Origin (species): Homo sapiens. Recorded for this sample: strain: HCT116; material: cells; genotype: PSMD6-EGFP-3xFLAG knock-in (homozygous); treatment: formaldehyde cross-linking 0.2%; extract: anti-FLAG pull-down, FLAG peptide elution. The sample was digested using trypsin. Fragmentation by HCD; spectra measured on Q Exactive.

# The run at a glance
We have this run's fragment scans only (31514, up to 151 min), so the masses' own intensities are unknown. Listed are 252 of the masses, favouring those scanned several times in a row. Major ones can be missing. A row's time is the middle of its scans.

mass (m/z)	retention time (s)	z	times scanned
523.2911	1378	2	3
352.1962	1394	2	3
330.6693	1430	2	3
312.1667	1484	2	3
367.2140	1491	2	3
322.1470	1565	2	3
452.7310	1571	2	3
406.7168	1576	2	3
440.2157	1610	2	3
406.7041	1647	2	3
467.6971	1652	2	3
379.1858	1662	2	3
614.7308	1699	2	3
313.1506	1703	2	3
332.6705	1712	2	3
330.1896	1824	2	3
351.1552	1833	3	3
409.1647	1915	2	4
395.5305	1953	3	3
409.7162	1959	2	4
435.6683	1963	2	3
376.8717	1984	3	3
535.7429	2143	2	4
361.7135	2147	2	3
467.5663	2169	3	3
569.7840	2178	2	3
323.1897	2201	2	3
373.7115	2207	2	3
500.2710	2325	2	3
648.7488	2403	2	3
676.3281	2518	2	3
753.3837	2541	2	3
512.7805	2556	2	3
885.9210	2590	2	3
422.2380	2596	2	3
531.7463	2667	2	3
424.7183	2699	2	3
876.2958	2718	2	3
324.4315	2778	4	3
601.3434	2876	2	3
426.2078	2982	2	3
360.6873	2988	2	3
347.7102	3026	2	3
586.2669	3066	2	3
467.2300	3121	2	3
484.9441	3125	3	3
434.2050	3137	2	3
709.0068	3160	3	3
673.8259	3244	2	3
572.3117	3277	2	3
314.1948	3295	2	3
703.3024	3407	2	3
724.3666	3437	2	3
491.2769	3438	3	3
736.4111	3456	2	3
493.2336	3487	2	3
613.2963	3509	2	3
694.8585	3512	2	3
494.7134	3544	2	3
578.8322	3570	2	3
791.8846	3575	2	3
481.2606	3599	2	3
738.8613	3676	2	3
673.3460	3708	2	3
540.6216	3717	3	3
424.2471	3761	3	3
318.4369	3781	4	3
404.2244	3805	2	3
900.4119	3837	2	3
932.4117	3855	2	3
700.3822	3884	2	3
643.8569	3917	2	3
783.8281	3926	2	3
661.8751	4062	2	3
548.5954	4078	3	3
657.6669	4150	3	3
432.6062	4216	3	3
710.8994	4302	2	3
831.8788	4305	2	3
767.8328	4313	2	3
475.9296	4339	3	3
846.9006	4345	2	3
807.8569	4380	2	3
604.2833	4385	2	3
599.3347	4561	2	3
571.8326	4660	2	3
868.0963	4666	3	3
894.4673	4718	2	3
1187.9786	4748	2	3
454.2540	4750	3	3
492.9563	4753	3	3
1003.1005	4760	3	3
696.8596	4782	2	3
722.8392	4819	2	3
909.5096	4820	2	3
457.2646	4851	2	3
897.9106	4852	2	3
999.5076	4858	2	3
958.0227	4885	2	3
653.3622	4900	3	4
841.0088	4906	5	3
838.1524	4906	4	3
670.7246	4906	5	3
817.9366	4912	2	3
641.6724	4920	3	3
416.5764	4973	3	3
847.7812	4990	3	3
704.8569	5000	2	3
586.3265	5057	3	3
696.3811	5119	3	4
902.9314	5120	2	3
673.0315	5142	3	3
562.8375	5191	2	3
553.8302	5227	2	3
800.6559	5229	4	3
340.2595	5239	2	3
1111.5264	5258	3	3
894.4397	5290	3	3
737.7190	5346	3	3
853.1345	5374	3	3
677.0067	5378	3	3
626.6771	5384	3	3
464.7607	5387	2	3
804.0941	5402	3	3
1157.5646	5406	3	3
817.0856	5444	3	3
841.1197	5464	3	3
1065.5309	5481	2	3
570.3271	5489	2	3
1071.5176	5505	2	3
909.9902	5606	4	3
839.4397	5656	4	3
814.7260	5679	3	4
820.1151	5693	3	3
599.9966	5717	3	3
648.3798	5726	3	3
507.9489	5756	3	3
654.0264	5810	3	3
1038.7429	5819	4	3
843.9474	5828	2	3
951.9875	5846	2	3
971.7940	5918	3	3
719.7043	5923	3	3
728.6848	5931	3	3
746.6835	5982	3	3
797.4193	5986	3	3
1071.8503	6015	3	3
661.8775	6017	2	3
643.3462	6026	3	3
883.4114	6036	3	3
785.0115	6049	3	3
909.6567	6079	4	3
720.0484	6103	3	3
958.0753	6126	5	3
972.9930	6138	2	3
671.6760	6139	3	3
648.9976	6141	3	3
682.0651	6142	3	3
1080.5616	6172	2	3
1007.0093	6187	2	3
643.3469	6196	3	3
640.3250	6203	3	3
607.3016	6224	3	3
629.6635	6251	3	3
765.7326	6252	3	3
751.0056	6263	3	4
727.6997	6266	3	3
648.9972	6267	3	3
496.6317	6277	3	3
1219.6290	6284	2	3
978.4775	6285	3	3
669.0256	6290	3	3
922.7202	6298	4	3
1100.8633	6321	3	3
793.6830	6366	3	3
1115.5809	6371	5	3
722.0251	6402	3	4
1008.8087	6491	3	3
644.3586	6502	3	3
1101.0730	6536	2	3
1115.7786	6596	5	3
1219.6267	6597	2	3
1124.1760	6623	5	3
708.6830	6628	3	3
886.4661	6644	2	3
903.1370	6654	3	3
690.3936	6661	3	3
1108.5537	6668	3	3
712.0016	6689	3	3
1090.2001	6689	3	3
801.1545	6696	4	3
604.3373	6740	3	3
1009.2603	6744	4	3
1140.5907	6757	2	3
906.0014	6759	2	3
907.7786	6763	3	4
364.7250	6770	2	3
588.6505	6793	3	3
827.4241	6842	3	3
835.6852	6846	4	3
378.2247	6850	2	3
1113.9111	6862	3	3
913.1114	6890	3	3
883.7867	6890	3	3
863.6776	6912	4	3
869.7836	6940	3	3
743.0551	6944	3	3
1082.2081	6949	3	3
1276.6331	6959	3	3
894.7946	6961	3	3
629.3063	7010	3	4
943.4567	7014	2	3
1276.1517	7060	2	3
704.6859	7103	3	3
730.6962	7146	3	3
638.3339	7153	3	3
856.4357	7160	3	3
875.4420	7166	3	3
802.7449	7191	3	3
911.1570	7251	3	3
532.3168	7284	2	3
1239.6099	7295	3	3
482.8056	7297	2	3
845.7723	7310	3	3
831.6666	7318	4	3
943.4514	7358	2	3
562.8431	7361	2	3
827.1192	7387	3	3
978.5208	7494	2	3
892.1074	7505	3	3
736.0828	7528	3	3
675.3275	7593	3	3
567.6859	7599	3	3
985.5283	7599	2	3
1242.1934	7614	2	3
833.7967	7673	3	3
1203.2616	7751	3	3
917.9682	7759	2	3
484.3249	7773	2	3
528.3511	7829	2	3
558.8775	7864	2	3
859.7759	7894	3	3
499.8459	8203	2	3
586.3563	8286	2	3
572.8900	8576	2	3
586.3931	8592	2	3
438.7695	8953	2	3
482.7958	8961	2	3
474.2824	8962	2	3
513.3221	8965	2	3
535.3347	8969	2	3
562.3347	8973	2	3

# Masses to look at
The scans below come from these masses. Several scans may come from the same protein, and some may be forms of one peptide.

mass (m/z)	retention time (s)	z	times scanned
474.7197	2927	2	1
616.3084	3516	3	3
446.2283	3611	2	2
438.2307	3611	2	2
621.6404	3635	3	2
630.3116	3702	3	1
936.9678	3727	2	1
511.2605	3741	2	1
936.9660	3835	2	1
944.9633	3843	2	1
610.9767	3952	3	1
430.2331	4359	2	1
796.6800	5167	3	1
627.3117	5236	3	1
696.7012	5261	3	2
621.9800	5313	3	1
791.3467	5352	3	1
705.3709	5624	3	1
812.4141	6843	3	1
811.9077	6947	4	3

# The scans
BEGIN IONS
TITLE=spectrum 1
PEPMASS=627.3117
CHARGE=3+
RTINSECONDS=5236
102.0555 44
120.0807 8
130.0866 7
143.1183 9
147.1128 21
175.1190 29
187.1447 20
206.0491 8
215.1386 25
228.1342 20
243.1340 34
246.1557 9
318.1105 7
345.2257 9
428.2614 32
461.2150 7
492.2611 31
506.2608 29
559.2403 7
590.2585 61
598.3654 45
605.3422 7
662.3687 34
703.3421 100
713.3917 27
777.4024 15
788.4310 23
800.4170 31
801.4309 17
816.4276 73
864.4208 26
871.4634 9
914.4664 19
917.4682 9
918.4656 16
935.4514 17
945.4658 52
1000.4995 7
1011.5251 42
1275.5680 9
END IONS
Fragment assignments: {"Imm-E": 102.0555, "Imm-F": 120.0807, "y1": 175.1190, "int EI-CO": 215.1386, "int EI": 243.1340, "y2": 246.1557, "y3": 345.2257, "y4-CH4SO": 428.2614, "b3": 461.2150, "y4": 492.2611, "b4": 590.2585, "y6-CH4SO": 598.3654, "y5": 605.3422, "y6": 662.3687, "b5": 703.3421, "y7-CH4SO": 713.3917, "y7": 777.4024, "a6": 788.4310, "b6": 816.4276, "y8": 864.4208, "y9-CH4SO": 871.4634, "y9-H2O": 917.4682, "y9": 935.4514, "b7": 945.4658, "b11": 1275.5680}
Proposed sequence: [Acetyl]-RFDEILEASDGIM[Oxidation]VAR
P(correct): 85%
Other possibilities: none found
Protein: Pyruvate kinase PKM (PKM, P14618)

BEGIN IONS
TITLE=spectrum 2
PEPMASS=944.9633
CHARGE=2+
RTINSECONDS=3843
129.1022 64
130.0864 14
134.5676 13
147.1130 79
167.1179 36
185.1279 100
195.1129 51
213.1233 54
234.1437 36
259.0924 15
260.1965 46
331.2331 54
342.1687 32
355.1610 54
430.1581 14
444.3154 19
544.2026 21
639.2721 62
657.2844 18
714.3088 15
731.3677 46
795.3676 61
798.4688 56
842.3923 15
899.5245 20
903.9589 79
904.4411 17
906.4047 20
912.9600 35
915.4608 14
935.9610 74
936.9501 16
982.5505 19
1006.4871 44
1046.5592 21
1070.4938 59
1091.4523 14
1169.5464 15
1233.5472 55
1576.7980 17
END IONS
Fragment assignments: {"y1-H2O": 129.1022, "y1-NH3": 130.0864, "y1": 147.1130, "a2": 185.1279, "b2-H2O": 195.1129, "b2": 213.1233, "int EE": 259.0924, "y2": 260.1965, "y3": 331.2331, "b3": 342.1687, "int PEQ": 355.1610, "y4": 444.3154, "b12-H2O(2+)": 714.3088, "y7": 798.4688, "y8": 899.5245, "precursor-CH4SO(2+)": 912.9600, "precursor-H2O(2+)": 935.9610, "y9-CH4SO": 982.5505, "y9": 1046.5592, "b9": 1091.4523}
Proposed sequence: [Acetyl]-AVEEEDKM[Oxidation]TPEQLAIK
P(correct): 85%
Other possibilities: none found
Protein: 26S proteasome non-ATPase regulatory subunit 14 (PSMD14, O00487)

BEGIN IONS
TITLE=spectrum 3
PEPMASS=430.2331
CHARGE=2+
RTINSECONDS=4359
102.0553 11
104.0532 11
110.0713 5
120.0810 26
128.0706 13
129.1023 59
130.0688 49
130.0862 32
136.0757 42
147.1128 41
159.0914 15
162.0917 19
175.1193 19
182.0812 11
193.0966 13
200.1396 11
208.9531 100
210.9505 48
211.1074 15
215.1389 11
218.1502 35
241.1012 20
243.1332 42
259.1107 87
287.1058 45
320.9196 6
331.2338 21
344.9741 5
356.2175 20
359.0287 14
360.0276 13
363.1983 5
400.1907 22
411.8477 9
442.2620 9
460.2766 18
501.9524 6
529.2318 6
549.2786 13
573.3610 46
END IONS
Fragment assignments: {"Imm-E": 102.0553, "Imm-M": 104.0532, "a1": 128.0706, "y1-H2O": 129.1023, "y1-NH3": 130.0862, "y1": 147.1128, "y2-H2O": 200.1396, "y2": 218.1502, "a2": 259.1107, "b2": 287.1058, "y3": 331.2338, "int LEL": 356.2175, "b3": 400.1907, "y4-H2O": 442.2620, "y4": 460.2766, "b4": 529.2318, "y5": 573.3610}
Proposed sequence: [Delta:H(2)C(2)]-EMLELAK
P(correct): 90%
Other possibilities: none found
Protein: 26S proteasome non-ATPase regulatory subunit 14 (PSMD14, O00487)

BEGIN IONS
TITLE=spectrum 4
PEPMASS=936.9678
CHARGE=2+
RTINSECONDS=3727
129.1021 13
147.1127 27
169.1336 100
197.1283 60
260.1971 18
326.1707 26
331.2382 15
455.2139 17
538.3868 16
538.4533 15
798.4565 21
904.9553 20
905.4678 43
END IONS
Fragment assignments: {"y1-H2O": 129.1021, "y1": 147.1127, "a2": 169.1336, "b2": 197.1283, "y2": 260.1971, "b3": 326.1707, "b4": 455.2139}
Proposed sequence: [Delta:H(2)C(2)]-AVEEEDKM[Oxidation]TPEQLAIK
P(correct): 40%
Other possibilities: none found
Protein: 26S proteasome non-ATPase regulatory subunit 14 (PSMD14, O00487), if the peptide is right

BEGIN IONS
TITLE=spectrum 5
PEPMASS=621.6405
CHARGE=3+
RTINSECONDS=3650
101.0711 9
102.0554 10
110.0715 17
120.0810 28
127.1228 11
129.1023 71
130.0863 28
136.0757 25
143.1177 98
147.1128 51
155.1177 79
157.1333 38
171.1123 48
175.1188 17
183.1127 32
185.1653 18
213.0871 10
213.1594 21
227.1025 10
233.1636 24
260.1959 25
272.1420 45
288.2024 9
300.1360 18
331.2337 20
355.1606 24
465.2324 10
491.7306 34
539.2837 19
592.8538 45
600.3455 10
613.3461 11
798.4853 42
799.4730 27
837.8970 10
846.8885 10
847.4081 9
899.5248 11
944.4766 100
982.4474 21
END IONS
Fragment assignments: {"Imm-Q": 101.0711, "Imm-E": 102.0554, "y1-H2O": 129.1023, "y1-NH3": 130.0863, "a2": 143.1177, "y1": 147.1128, "b2": 171.1123, "y2": 260.1959, "y3": 331.2337, "int PEQ": 355.1606, "int PEQLA": 539.2837, "y7": 798.4853, "y14-H2O(2+)": 837.8970, "y14(2+)": 846.8885, "y8": 899.5248}
Proposed sequence: AVEEEDKM[Dioxidation]TPEQLAIK
P(correct): 40%
Other possibilities: none found
Protein: 26S proteasome non-ATPase regulatory subunit 14 (PSMD14, O00487), if the peptide is right

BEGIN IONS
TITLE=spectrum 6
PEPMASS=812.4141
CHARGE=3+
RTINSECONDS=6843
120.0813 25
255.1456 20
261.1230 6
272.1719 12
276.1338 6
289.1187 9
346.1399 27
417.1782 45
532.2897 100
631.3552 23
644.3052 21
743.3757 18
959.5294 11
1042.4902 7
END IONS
Fragment assignments: {"Imm-F": 120.0813, "y2-NH3": 255.1456, "a2": 261.1230, "y2": 272.1719, "int FQ": 276.1338, "b2": 289.1187, "b3": 346.1399, "b4": 417.1782, "y4": 532.2897, "y5": 631.3552, "b6": 644.3052, "b7": 743.3757, "y8": 959.5294}
Proposed sequence: [Delta:H(2)C(2)]-FDGALNVDLTEFQTNLVPYPR
P(correct): 40%
Other possibilities: none found
Protein: Tubulin alpha-1B chain (TUBA1B, P68363) (or a close relative), if the peptide is right

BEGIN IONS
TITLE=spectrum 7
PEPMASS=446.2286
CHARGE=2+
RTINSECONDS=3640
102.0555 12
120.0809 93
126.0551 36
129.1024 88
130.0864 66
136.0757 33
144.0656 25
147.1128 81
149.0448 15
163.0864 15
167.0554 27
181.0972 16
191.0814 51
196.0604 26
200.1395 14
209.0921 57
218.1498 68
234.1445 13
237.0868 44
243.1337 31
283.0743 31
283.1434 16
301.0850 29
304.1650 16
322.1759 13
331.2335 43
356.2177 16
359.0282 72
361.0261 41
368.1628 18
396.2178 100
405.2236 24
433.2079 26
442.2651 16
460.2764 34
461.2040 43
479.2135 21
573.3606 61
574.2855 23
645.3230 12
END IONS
Against scan 3, the neutral mass is about 31.99 Da heavier. Recurring here: that scan's y1, y2, y3, y4 and y5.
Fragment assignments: {"Imm-E": 102.0555, "y1-H2O": 129.1024, "y1-NH3": 130.0864, "a1": 144.0656, "y1": 147.1128, "y2-H2O": 200.1395, "y2": 218.1498, "b2-H2O": 301.0850, "y3": 331.2335, "int LEL": 356.2177, "y4-H2O": 442.2651, "y4": 460.2764, "y5": 573.3606}
Proposed sequence: [Acetyl]-EM[Oxidation]LELAK
P(correct): 90%
Other possibilities: none found
Protein: 26S proteasome non-ATPase regulatory subunit 14 (PSMD14, O00487)

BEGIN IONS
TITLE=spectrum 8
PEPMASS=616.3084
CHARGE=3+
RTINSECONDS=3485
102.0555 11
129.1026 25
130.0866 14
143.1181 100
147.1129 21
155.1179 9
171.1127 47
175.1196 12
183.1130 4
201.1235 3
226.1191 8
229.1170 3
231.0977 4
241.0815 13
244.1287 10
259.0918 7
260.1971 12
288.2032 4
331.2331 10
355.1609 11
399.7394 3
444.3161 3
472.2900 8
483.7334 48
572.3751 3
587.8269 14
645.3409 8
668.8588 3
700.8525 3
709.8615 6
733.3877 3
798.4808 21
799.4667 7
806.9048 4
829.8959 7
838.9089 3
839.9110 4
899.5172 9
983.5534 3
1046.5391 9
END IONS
Relative to scan 2, the neutral mass is about 42.01 Da lighter. Shared peaks include scan 2's y1, y2, y3, y4 and y8. Moved by the same mass: that scan's b2 to 171.1127.
Fragment assignments: {"Imm-E": 102.0555, "y1-H2O": 129.1026, "y1-NH3": 130.0866, "a2": 143.1181, "y1": 147.1129, "b2": 171.1127, "int VE-CO": 201.1235, "int VE": 229.1170, "int EE-CO": 231.0977, "int EE-H2O": 241.0815, "int DK": 244.1287, "int EE": 259.0918, "y2": 260.1971, "y3": 331.2331, "int PEQ": 355.1609, "y7(2+)": 399.7394, "y4": 444.3161, "y5": 572.3751, "y10(2+)": 587.8269, "y11(2+)": 645.3409, "y12-H2O(2+)": 700.8525, "y12(2+)": 709.8615, "y14-CH4SO(2+)": 806.9048, "y14-H2O(2+)": 829.8959, "y14(2+)": 838.9089, "y8": 899.5172}
Proposed sequence: AVEEEDKM[Oxidation]TPEQLAIK
P(correct): 99%
Other possibilities: none found
Protein: 26S proteasome non-ATPase regulatory subunit 14 (PSMD14, O00487)

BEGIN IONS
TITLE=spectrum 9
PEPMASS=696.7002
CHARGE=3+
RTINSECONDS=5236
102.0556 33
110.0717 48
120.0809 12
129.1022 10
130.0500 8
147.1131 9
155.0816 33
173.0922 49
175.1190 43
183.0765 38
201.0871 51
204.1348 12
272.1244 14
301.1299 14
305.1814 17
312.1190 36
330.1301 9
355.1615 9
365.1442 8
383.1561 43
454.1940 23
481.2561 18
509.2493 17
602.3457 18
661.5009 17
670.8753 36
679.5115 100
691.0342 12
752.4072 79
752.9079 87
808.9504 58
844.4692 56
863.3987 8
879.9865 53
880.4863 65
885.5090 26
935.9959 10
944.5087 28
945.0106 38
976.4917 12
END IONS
Fragment assignments: {"a1": 102.0556, "Imm-H": 110.0717, "Imm-F": 120.0809, "a2": 173.0922, "y1": 175.1190, "b2-H2O": 183.0765, "b2": 201.0871, "int AEA": 272.1244, "int YH": 301.1299, "b3-H2O": 312.1190, "b3": 330.1301, "b4-H2O": 383.1561, "b5-H2O": 454.1940, "y9(2+)": 602.3457, "y10(2+)": 670.8753, "y11(2+)": 752.4072, "y11(2+) 13C": 752.9079, "y12(2+)": 808.9504, "y13(2+)": 844.4692, "y14(2+)": 879.9865, "y14(2+) 13C": 880.4863, "y15-NH3(2+)": 935.9959, "y15(2+)": 944.5087, "y15(2+) 13C": 945.0106}
Proposed sequence: EAEAAIYHLQLFEELRR
P(correct): 99%
Other possibilities: none found
Protein: Pyruvate kinase PKM (PKM, P14618)

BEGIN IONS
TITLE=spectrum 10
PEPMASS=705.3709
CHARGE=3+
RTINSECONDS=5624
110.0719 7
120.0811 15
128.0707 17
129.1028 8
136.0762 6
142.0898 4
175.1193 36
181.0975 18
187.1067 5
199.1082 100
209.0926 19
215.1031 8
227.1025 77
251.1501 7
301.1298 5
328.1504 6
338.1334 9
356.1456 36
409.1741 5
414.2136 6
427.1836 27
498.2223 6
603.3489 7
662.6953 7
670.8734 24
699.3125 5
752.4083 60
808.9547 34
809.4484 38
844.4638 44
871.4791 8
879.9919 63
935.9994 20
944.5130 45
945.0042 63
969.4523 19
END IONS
Fragment assignments: {"Imm-H": 110.0719, "Imm-F": 120.0811, "a1": 128.0707, "Imm-Y": 136.0762, "y1": 175.1193, "a2": 199.1082, "b2-H2O": 209.0926, "b2": 227.1025, "int HL": 251.1501, "int YH": 301.1298, "a3": 328.1504, "b3-H2O": 338.1334, "b3": 356.1456, "b4-H2O": 409.1741, "int IYH": 414.2136, "b4": 427.1836, "b5": 498.2223, "y10(2+)": 670.8734, "y11(2+)": 752.4083, "y12(2+)": 808.9547, "y13(2+)": 844.4638, "y14-NH3(2+)": 871.4791, "y14(2+)": 879.9919, "y15-NH3(2+)": 935.9994, "y15(2+)": 944.5130}
Proposed sequence: [Delta:H(2)C(2)]-EAEAAIYHLQLFEELRR
P(correct): 40%
Other possibilities: none found
Protein: Pyruvate kinase PKM (PKM, P14618), if the peptide is right

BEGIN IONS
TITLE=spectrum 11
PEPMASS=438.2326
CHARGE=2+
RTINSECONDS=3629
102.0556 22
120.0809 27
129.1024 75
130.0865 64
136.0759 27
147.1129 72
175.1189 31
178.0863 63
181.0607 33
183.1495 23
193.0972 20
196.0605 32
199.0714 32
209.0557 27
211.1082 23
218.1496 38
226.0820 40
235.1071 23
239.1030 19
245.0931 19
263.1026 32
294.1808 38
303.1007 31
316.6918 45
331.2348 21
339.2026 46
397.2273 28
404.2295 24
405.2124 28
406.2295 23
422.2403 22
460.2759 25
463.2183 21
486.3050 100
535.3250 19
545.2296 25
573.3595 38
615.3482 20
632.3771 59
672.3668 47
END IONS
Compared with scan 3, this peptide measures about 16.00 Da heavier. Shared peaks include scan 3's y1, y2, y3, y4 and y5. Moved by the same mass: scan 3's b2 to 303.1007, b4 to 545.2296.
Fragment assignments: {"Imm-E": 102.0556, "y1-H2O": 129.1024, "y1-NH3": 130.0865, "y1": 147.1129, "y2": 218.1496, "b2-CH4SO": 239.1030, "b2": 303.1007, "y3": 331.2348, "precursor-CH4SO(2+)": 406.2295, "y4": 460.2759, "b4": 545.2296, "y5": 573.3595}
Proposed sequence: [Delta:H(2)C(2)]-EM[Oxidation]LELAK
P(correct): 90%
Other possibilities: none found
Protein: 26S proteasome non-ATPase regulatory subunit 14 (PSMD14, O00487)

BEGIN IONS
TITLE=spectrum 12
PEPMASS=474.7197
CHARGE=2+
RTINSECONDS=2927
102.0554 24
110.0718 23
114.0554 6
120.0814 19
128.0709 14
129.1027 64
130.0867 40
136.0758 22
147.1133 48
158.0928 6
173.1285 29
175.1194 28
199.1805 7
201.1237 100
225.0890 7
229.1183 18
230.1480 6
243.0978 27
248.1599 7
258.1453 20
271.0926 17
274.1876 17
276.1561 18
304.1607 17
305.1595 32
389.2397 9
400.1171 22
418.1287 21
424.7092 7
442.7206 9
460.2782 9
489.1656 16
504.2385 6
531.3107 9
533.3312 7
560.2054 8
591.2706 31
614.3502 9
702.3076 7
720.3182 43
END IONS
Fragment assignments: {"Imm-E": 102.0554, "a1": 128.0709, "y1-H2O": 129.1027, "y1-NH3": 130.0867, "y1": 147.1133, "a2": 243.0978, "y2-H2O": 258.1453, "b2": 271.0926, "y2": 276.1561, "y3": 389.2397, "b3-H2O": 400.1171, "b3": 418.1287, "precursor-CH4SO(2+)": 442.7206, "y4": 460.2782, "b4": 489.1656, "y5": 531.3107, "b5": 560.2054, "y6-CH4SO": 614.3502}
Proposed sequence: [Delta:H(2)C(2)]-EDM[Oxidation]AALEK
P(correct): 90%
Other possibilities: none found
Protein: Tubulin alpha-1B chain (TUBA1B, P68363) (or a close relative)

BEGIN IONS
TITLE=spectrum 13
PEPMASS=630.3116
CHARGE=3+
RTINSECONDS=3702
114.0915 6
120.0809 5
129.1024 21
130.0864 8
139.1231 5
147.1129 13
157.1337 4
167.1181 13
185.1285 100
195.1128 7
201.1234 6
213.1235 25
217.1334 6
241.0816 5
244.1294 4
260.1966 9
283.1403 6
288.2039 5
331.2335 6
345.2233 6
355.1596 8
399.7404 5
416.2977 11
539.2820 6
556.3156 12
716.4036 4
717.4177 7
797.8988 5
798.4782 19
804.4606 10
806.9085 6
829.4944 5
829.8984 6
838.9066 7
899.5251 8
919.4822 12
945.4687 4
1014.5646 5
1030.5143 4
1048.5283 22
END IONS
Fragment assignments: {"y1-H2O": 129.1024, "y1-NH3": 130.0864, "y1": 147.1129, "a2": 185.1285, "b2-H2O": 195.1128, "b2": 213.1235, "int DK": 244.1294, "y2": 260.1966, "y3": 331.2335, "int PEQ": 355.1596, "y7(2+)": 399.7404, "int PEQLA": 539.2820, "y7": 798.4782, "y14-CH4SO(2+)": 806.9085, "y14-H2O(2+)": 829.8984, "y14(2+)": 838.9066, "y8": 899.5251}
Proposed sequence: [Acetyl]-AVEEEDKM[Oxidation]TPEQLAIK
P(correct): 35%
Other possibilities: none found
Protein: 26S proteasome non-ATPase regulatory subunit 14 (PSMD14, O00487), if the peptide is right

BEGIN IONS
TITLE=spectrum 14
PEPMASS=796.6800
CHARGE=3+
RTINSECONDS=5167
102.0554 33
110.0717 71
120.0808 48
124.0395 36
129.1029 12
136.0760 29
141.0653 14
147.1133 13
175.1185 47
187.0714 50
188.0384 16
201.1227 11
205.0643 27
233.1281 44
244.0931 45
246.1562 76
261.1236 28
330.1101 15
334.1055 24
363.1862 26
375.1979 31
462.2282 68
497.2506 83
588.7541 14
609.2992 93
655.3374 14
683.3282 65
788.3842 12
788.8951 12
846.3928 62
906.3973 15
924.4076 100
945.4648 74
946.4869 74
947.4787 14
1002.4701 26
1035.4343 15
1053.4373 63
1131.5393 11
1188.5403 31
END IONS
Fragment assignments: {"Imm-E": 102.0554, "Imm-H": 110.0717, "Imm-F": 120.0808, "Imm-Y": 136.0760, "y1": 175.1185, "int GE": 187.0714, "int GM[Oxidation]": 205.0643, "a2": 233.1281, "int GEG": 244.0931, "y2": 246.1562, "b2": 261.1236, "int EGM[Oxidation]": 334.1055, "y3": 375.1979, "y4": 462.2282, "b4": 497.2506, "y5": 609.2992, "a5": 655.3374, "b5": 683.3282, "b6": 846.3928, "y8-H2O": 906.3973, "y8": 924.4076, "b7": 945.4648, "b8": 1002.4701, "y9-H2O": 1035.4343, "y9": 1053.4373, "b9": 1131.5393, "b10": 1188.5403}
Proposed sequence: [Acetyl]-AFVHWYVGEGM[Oxidation]EEGEFSEAR
P(correct): 85%
Other possibilities: none found
Protein: Tubulin alpha-1B chain (TUBA1B, P68363) (or a close relative)

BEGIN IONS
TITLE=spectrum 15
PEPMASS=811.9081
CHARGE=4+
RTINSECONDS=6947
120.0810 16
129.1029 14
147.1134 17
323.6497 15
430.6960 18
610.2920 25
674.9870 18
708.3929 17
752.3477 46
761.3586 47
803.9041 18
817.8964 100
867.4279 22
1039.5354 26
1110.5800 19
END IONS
Fragment assignments: {"Imm-F": 120.0810, "y1-H2O": 129.1029, "y1": 147.1134, "b5(2+)": 323.6497, "b7(2+)": 430.6960, "b10(2+)": 610.2920, "y6": 708.3929, "b13-H2O(2+)": 752.3477, "b13(2+)": 761.3586, "b14(2+)": 817.8964, "b15(2+)": 867.4279, "y9": 1039.5354, "y10": 1110.5800}
Proposed sequence: HLEEHVDVLM[Oxidation]TSNIVQC[Carbamidomethyl]LAAM[Oxidation]LDTVVFK
P(correct): 90%
Other possibilities: none found
Protein: 26S proteasome non-ATPase regulatory subunit 14 (PSMD14, O00487)

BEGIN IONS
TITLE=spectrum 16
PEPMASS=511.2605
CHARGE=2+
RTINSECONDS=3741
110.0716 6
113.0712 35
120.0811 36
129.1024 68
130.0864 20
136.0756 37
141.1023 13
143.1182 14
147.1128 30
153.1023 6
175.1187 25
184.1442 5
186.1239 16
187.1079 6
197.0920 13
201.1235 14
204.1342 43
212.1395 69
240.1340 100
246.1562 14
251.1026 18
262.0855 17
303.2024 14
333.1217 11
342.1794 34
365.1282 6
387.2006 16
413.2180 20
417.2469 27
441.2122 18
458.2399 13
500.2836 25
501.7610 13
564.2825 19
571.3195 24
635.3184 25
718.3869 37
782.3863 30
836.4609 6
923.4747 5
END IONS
Fragment assignments: {"Imm-F": 120.0811, "y1-H2O": 129.1024, "y1-NH3": 130.0864, "y1": 147.1128, "y2-H2O": 186.1239, "y2-NH3": 187.1079, "y2": 204.1342, "a2": 212.1395, "b2": 240.1340, "int M[Oxidation]N": 262.0855, "y3": 303.2024, "int AM[Oxidation]N": 333.1217, "b3": 387.2006, "y4": 417.2469, "b4-NH3": 441.2122, "b4": 458.2399, "y5-CH4SO": 500.2836, "y5": 564.2825, "y6-CH4SO": 571.3195, "y6": 635.3184, "y7-CH4SO": 718.3869, "y7": 782.3863}
Proposed sequence: [Delta:H(2)C(2)]-VNFAM[Oxidation]NVGK
P(correct): 90%
Other possibilities: none found
Protein: Pyruvate kinase PKM (PKM, P14618)

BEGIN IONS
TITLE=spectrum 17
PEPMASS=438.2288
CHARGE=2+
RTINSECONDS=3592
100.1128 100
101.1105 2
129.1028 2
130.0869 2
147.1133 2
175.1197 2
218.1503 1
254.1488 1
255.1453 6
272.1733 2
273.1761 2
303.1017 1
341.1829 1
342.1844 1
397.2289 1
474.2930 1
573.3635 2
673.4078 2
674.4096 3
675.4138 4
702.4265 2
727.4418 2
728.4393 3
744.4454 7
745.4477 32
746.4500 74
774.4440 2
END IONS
Fragment assignments: {"y1-H2O": 129.1028, "y1-NH3": 130.0869, "y1": 147.1133, "y2": 218.1503, "b2": 303.1017, "y5": 573.3635}
Proposed sequence: [Delta:H(2)C(2)]-EM[Oxidation]LELAK
P(correct): 30%
Other possibilities: none found
Protein: 26S proteasome non-ATPase regulatory subunit 14 (PSMD14, O00487), if the peptide is right

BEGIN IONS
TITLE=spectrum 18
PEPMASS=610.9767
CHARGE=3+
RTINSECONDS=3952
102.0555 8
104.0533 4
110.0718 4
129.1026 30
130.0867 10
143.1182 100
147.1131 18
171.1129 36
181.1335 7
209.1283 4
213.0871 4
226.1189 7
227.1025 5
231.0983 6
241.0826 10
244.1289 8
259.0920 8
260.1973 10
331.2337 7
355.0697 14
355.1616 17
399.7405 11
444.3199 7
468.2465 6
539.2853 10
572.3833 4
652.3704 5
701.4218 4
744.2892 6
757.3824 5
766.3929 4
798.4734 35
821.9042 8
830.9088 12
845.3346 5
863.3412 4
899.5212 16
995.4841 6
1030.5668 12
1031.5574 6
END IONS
Relative to scan 8, the neutral mass is about 16.00 Da lighter. The peaks in common include that scan's b2, y1, y2, y3, y4, y5, y7(2+) and y8. Shifted by that mass, divided by the ion's charge: scan 8's y14(2+) to 830.9088.
Fragment assignments: {"Imm-E": 102.0555, "Imm-M": 104.0533, "y1-H2O": 129.1026, "y1-NH3": 130.0867, "a2": 143.1182, "y1": 147.1131, "b2": 171.1129, "int PE": 227.1025, "int EE-CO": 231.0983, "int EE-H2O": 241.0826, "int DK": 244.1289, "int EE": 259.0920, "y2": 260.1973, "y3": 331.2337, "int PEQ": 355.1616, "y7(2+)": 399.7405, "y4": 444.3199, "int PEQL": 468.2465, "int PEQLA": 539.2853, "y5": 572.3833, "int PEQLAI": 652.3704, "y6": 701.4218, "y13-H2O(2+)": 757.3824, "y13(2+)": 766.3929, "y7": 798.4734, "y14-H2O(2+)": 821.9042, "y14(2+)": 830.9088, "y8": 899.5212, "y9": 1030.5668}
Proposed sequence: AVEEEDKMTPEQLAIK
P(correct): 99%
Other possibilities: none found
Protein: 26S proteasome non-ATPase regulatory subunit 14 (PSMD14, O00487)

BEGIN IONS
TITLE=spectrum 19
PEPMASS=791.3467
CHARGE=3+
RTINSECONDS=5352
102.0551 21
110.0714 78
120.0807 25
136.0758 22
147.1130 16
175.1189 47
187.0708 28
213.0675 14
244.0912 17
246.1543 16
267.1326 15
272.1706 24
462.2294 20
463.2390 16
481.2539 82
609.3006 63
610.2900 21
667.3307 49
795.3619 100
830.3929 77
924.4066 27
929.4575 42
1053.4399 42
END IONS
Compared with scan 14, the neutral mass is about 16.00 Da lighter. Shared peaks include scan 14's y1, y2, y4, y5, y8 and y9. Shifted by that mass: that scan's b4 to 481.2539, b5 to 667.3307, b6 to 830.3929, b7 to 929.4575.
Fragment assignments: {"Imm-E": 102.0551, "Imm-H": 110.0714, "Imm-F": 120.0807, "Imm-Y": 136.0758, "y1": 175.1189, "int GE": 187.0708, "int GEG": 244.0912, "y2": 246.1543, "y4": 462.2294, "b4-H2O": 463.2390, "b4": 481.2539, "y5": 609.3006, "b5": 667.3307, "y7": 795.3619, "b6": 830.3929, "y8": 924.4066, "b7": 929.4575, "y9": 1053.4399}
Proposed sequence: [Delta:H(2)C(2)]-AFVHWYVGEGM[Oxidation]EEGEFSEAR
P(correct): 85%
Other possibilities: none found
Protein: Tubulin alpha-1B chain (TUBA1B, P68363) (or a close relative)

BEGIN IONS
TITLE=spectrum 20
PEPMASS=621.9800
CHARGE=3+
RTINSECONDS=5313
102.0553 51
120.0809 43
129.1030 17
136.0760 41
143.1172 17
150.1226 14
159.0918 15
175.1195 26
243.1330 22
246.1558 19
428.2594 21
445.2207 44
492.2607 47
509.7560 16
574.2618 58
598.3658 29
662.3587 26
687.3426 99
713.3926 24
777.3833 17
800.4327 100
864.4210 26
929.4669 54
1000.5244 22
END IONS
Against scan 1, this peptide measures about 16.00 Da lighter. Recurring here: that scan's y1, y2, y4, y6 and y8. Shifted by that mass: scan 1's b3 to 445.2207, b4 to 574.2618, b5 to 687.3426, b6 to 800.4327, b7 to 929.4669.
Fragment assignments: {"Imm-E": 102.0553, "Imm-F": 120.0809, "y1": 175.1195, "int EI": 243.1330, "y2": 246.1558, "y4-CH4SO": 428.2594, "b3": 445.2207, "y4": 492.2607, "b4": 574.2618, "y6-CH4SO": 598.3658, "y6": 662.3587, "b5": 687.3426, "y7-CH4SO": 713.3926, "y7": 777.3833, "b6": 800.4327, "y8": 864.4210, "b7": 929.4669, "b8": 1000.5244}
Proposed sequence: [Delta:H(2)C(2)]-RFDEILEASDGIM[Oxidation]VAR
P(correct): 85%
Other possibilities: none found
Protein: Pyruvate kinase PKM (PKM, P14618)

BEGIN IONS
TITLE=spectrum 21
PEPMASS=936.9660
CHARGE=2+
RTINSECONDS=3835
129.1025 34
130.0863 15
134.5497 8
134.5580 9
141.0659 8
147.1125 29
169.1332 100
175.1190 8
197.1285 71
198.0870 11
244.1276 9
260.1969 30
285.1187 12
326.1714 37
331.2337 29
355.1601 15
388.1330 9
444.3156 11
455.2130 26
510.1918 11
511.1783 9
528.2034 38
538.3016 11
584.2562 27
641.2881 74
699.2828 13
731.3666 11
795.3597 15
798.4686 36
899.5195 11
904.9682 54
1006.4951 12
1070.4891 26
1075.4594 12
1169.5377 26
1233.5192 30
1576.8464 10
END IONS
Compared with scan 8, the neutral mass is about 26.01 Da heavier. Recurring here: scan 8's y1, y2, y3, y4 and y8. Shifted by that mass: that scan's b2 to 197.1285.
Fragment assignments: {"y1-H2O": 129.1025, "y1-NH3": 130.0863, "y1": 147.1125, "a2": 169.1332, "b2": 197.1285, "int DK": 244.1276, "y2": 260.1969, "b3": 326.1714, "y3": 331.2337, "int PEQ": 355.1601, "int EEE": 388.1330, "y4": 444.3156, "b4": 455.2130, "b5": 584.2562, "b6": 699.2828, "y7": 798.4686, "y8": 899.5195, "precursor-CH4SO(2+)": 904.9682, "b9": 1075.4594}
Proposed sequence: [Delta:H(2)C(2)]-AVEEEDKM[Oxidation]TPEQLAIK
P(correct): 90%
Other possibilities: none found
Protein: 26S proteasome non-ATPase regulatory subunit 14 (PSMD14, O00487)

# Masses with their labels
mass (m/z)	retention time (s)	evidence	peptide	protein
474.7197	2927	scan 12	[Delta:H(2)C(2)]-EDM[Oxidation]AALEK	TUBA1B (or a close relative)
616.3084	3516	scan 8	AVEEEDKM[Oxidation]TPEQLAIK	PSMD14
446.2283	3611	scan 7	[Acetyl]-EM[Oxidation]LELAK	PSMD14
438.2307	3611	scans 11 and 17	[Delta:H(2)C(2)]-EM[Oxidation]LELAK	PSMD14
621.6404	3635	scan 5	AVEEEDKM[Dioxidation]TPEQLAIK (only a guess)	PSMD14, if the peptide is right
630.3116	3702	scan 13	[Acetyl]-AVEEEDKM[Oxidation]TPEQLAIK (only a guess)	PSMD14, if the peptide is right
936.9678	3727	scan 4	[Delta:H(2)C(2)]-AVEEEDKM[Oxidation]TPEQLAIK (only a guess)	PSMD14, if the peptide is right
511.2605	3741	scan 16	[Delta:H(2)C(2)]-VNFAM[Oxidation]NVGK	PKM
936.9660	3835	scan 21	[Delta:H(2)C(2)]-AVEEEDKM[Oxidation]TPEQLAIK	PSMD14
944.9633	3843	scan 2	[Acetyl]-AVEEEDKM[Oxidation]TPEQLAIK	PSMD14
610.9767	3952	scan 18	AVEEEDKMTPEQLAIK	PSMD14
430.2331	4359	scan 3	[Delta:H(2)C(2)]-EMLELAK	PSMD14
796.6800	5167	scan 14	[Acetyl]-AFVHWYVGEGM[Oxidation]EEGEFSEAR	TUBA1B (or a close relative)
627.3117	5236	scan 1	[Acetyl]-RFDEILEASDGIM[Oxidation]VAR	PKM
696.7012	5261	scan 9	EAEAAIYHLQLFEELRR	PKM
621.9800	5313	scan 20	[Delta:H(2)C(2)]-RFDEILEASDGIM[Oxidation]VAR	PKM
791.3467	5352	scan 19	[Delta:H(2)C(2)]-AFVHWYVGEGM[Oxidation]EEGEFSEAR	TUBA1B (or a close relative)
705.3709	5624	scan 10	[Delta:H(2)C(2)]-EAEAAIYHLQLFEELRR (only a guess)	PKM, if the peptide is right
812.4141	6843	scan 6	[Delta:H(2)C(2)]-FDGALNVDLTEFQTNLVPYPR (only a guess)	TUBA1B (or a close relative), if the peptide is right
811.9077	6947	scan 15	HLEEHVDVLM[Oxidation]TSNIVQC[Carbamidomethyl]LAAM[Oxidation]LDTVVFK	PSMD14

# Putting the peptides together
- Scans 1, 9, 16 and 20: 3 peptides of Pyruvate kinase PKM (PKM, P14618). These scans cover residues 279-294, 384-400 and 490-498 of its 531 residues. Scan 10 may belong here too.
- Scans 2, 3, 7, 8, 11, 15, 18 and 21: 3 peptides of 26S proteasome non-ATPase regulatory subunit 14 (PSMD14, O00487). These scans cover residues 247-253, 258-273 and 283-310 of its 310 residues. Scans 4, 5, 13 and 17 may belong here too.
- Scans 12, 14 and 19: 2 peptides of Tubulin alpha-1B chain (TUBA1B, P68363). These scans cover residues 403-430 of its 451 residues. Each could also come from a close relative. Scan 6 may belong here too.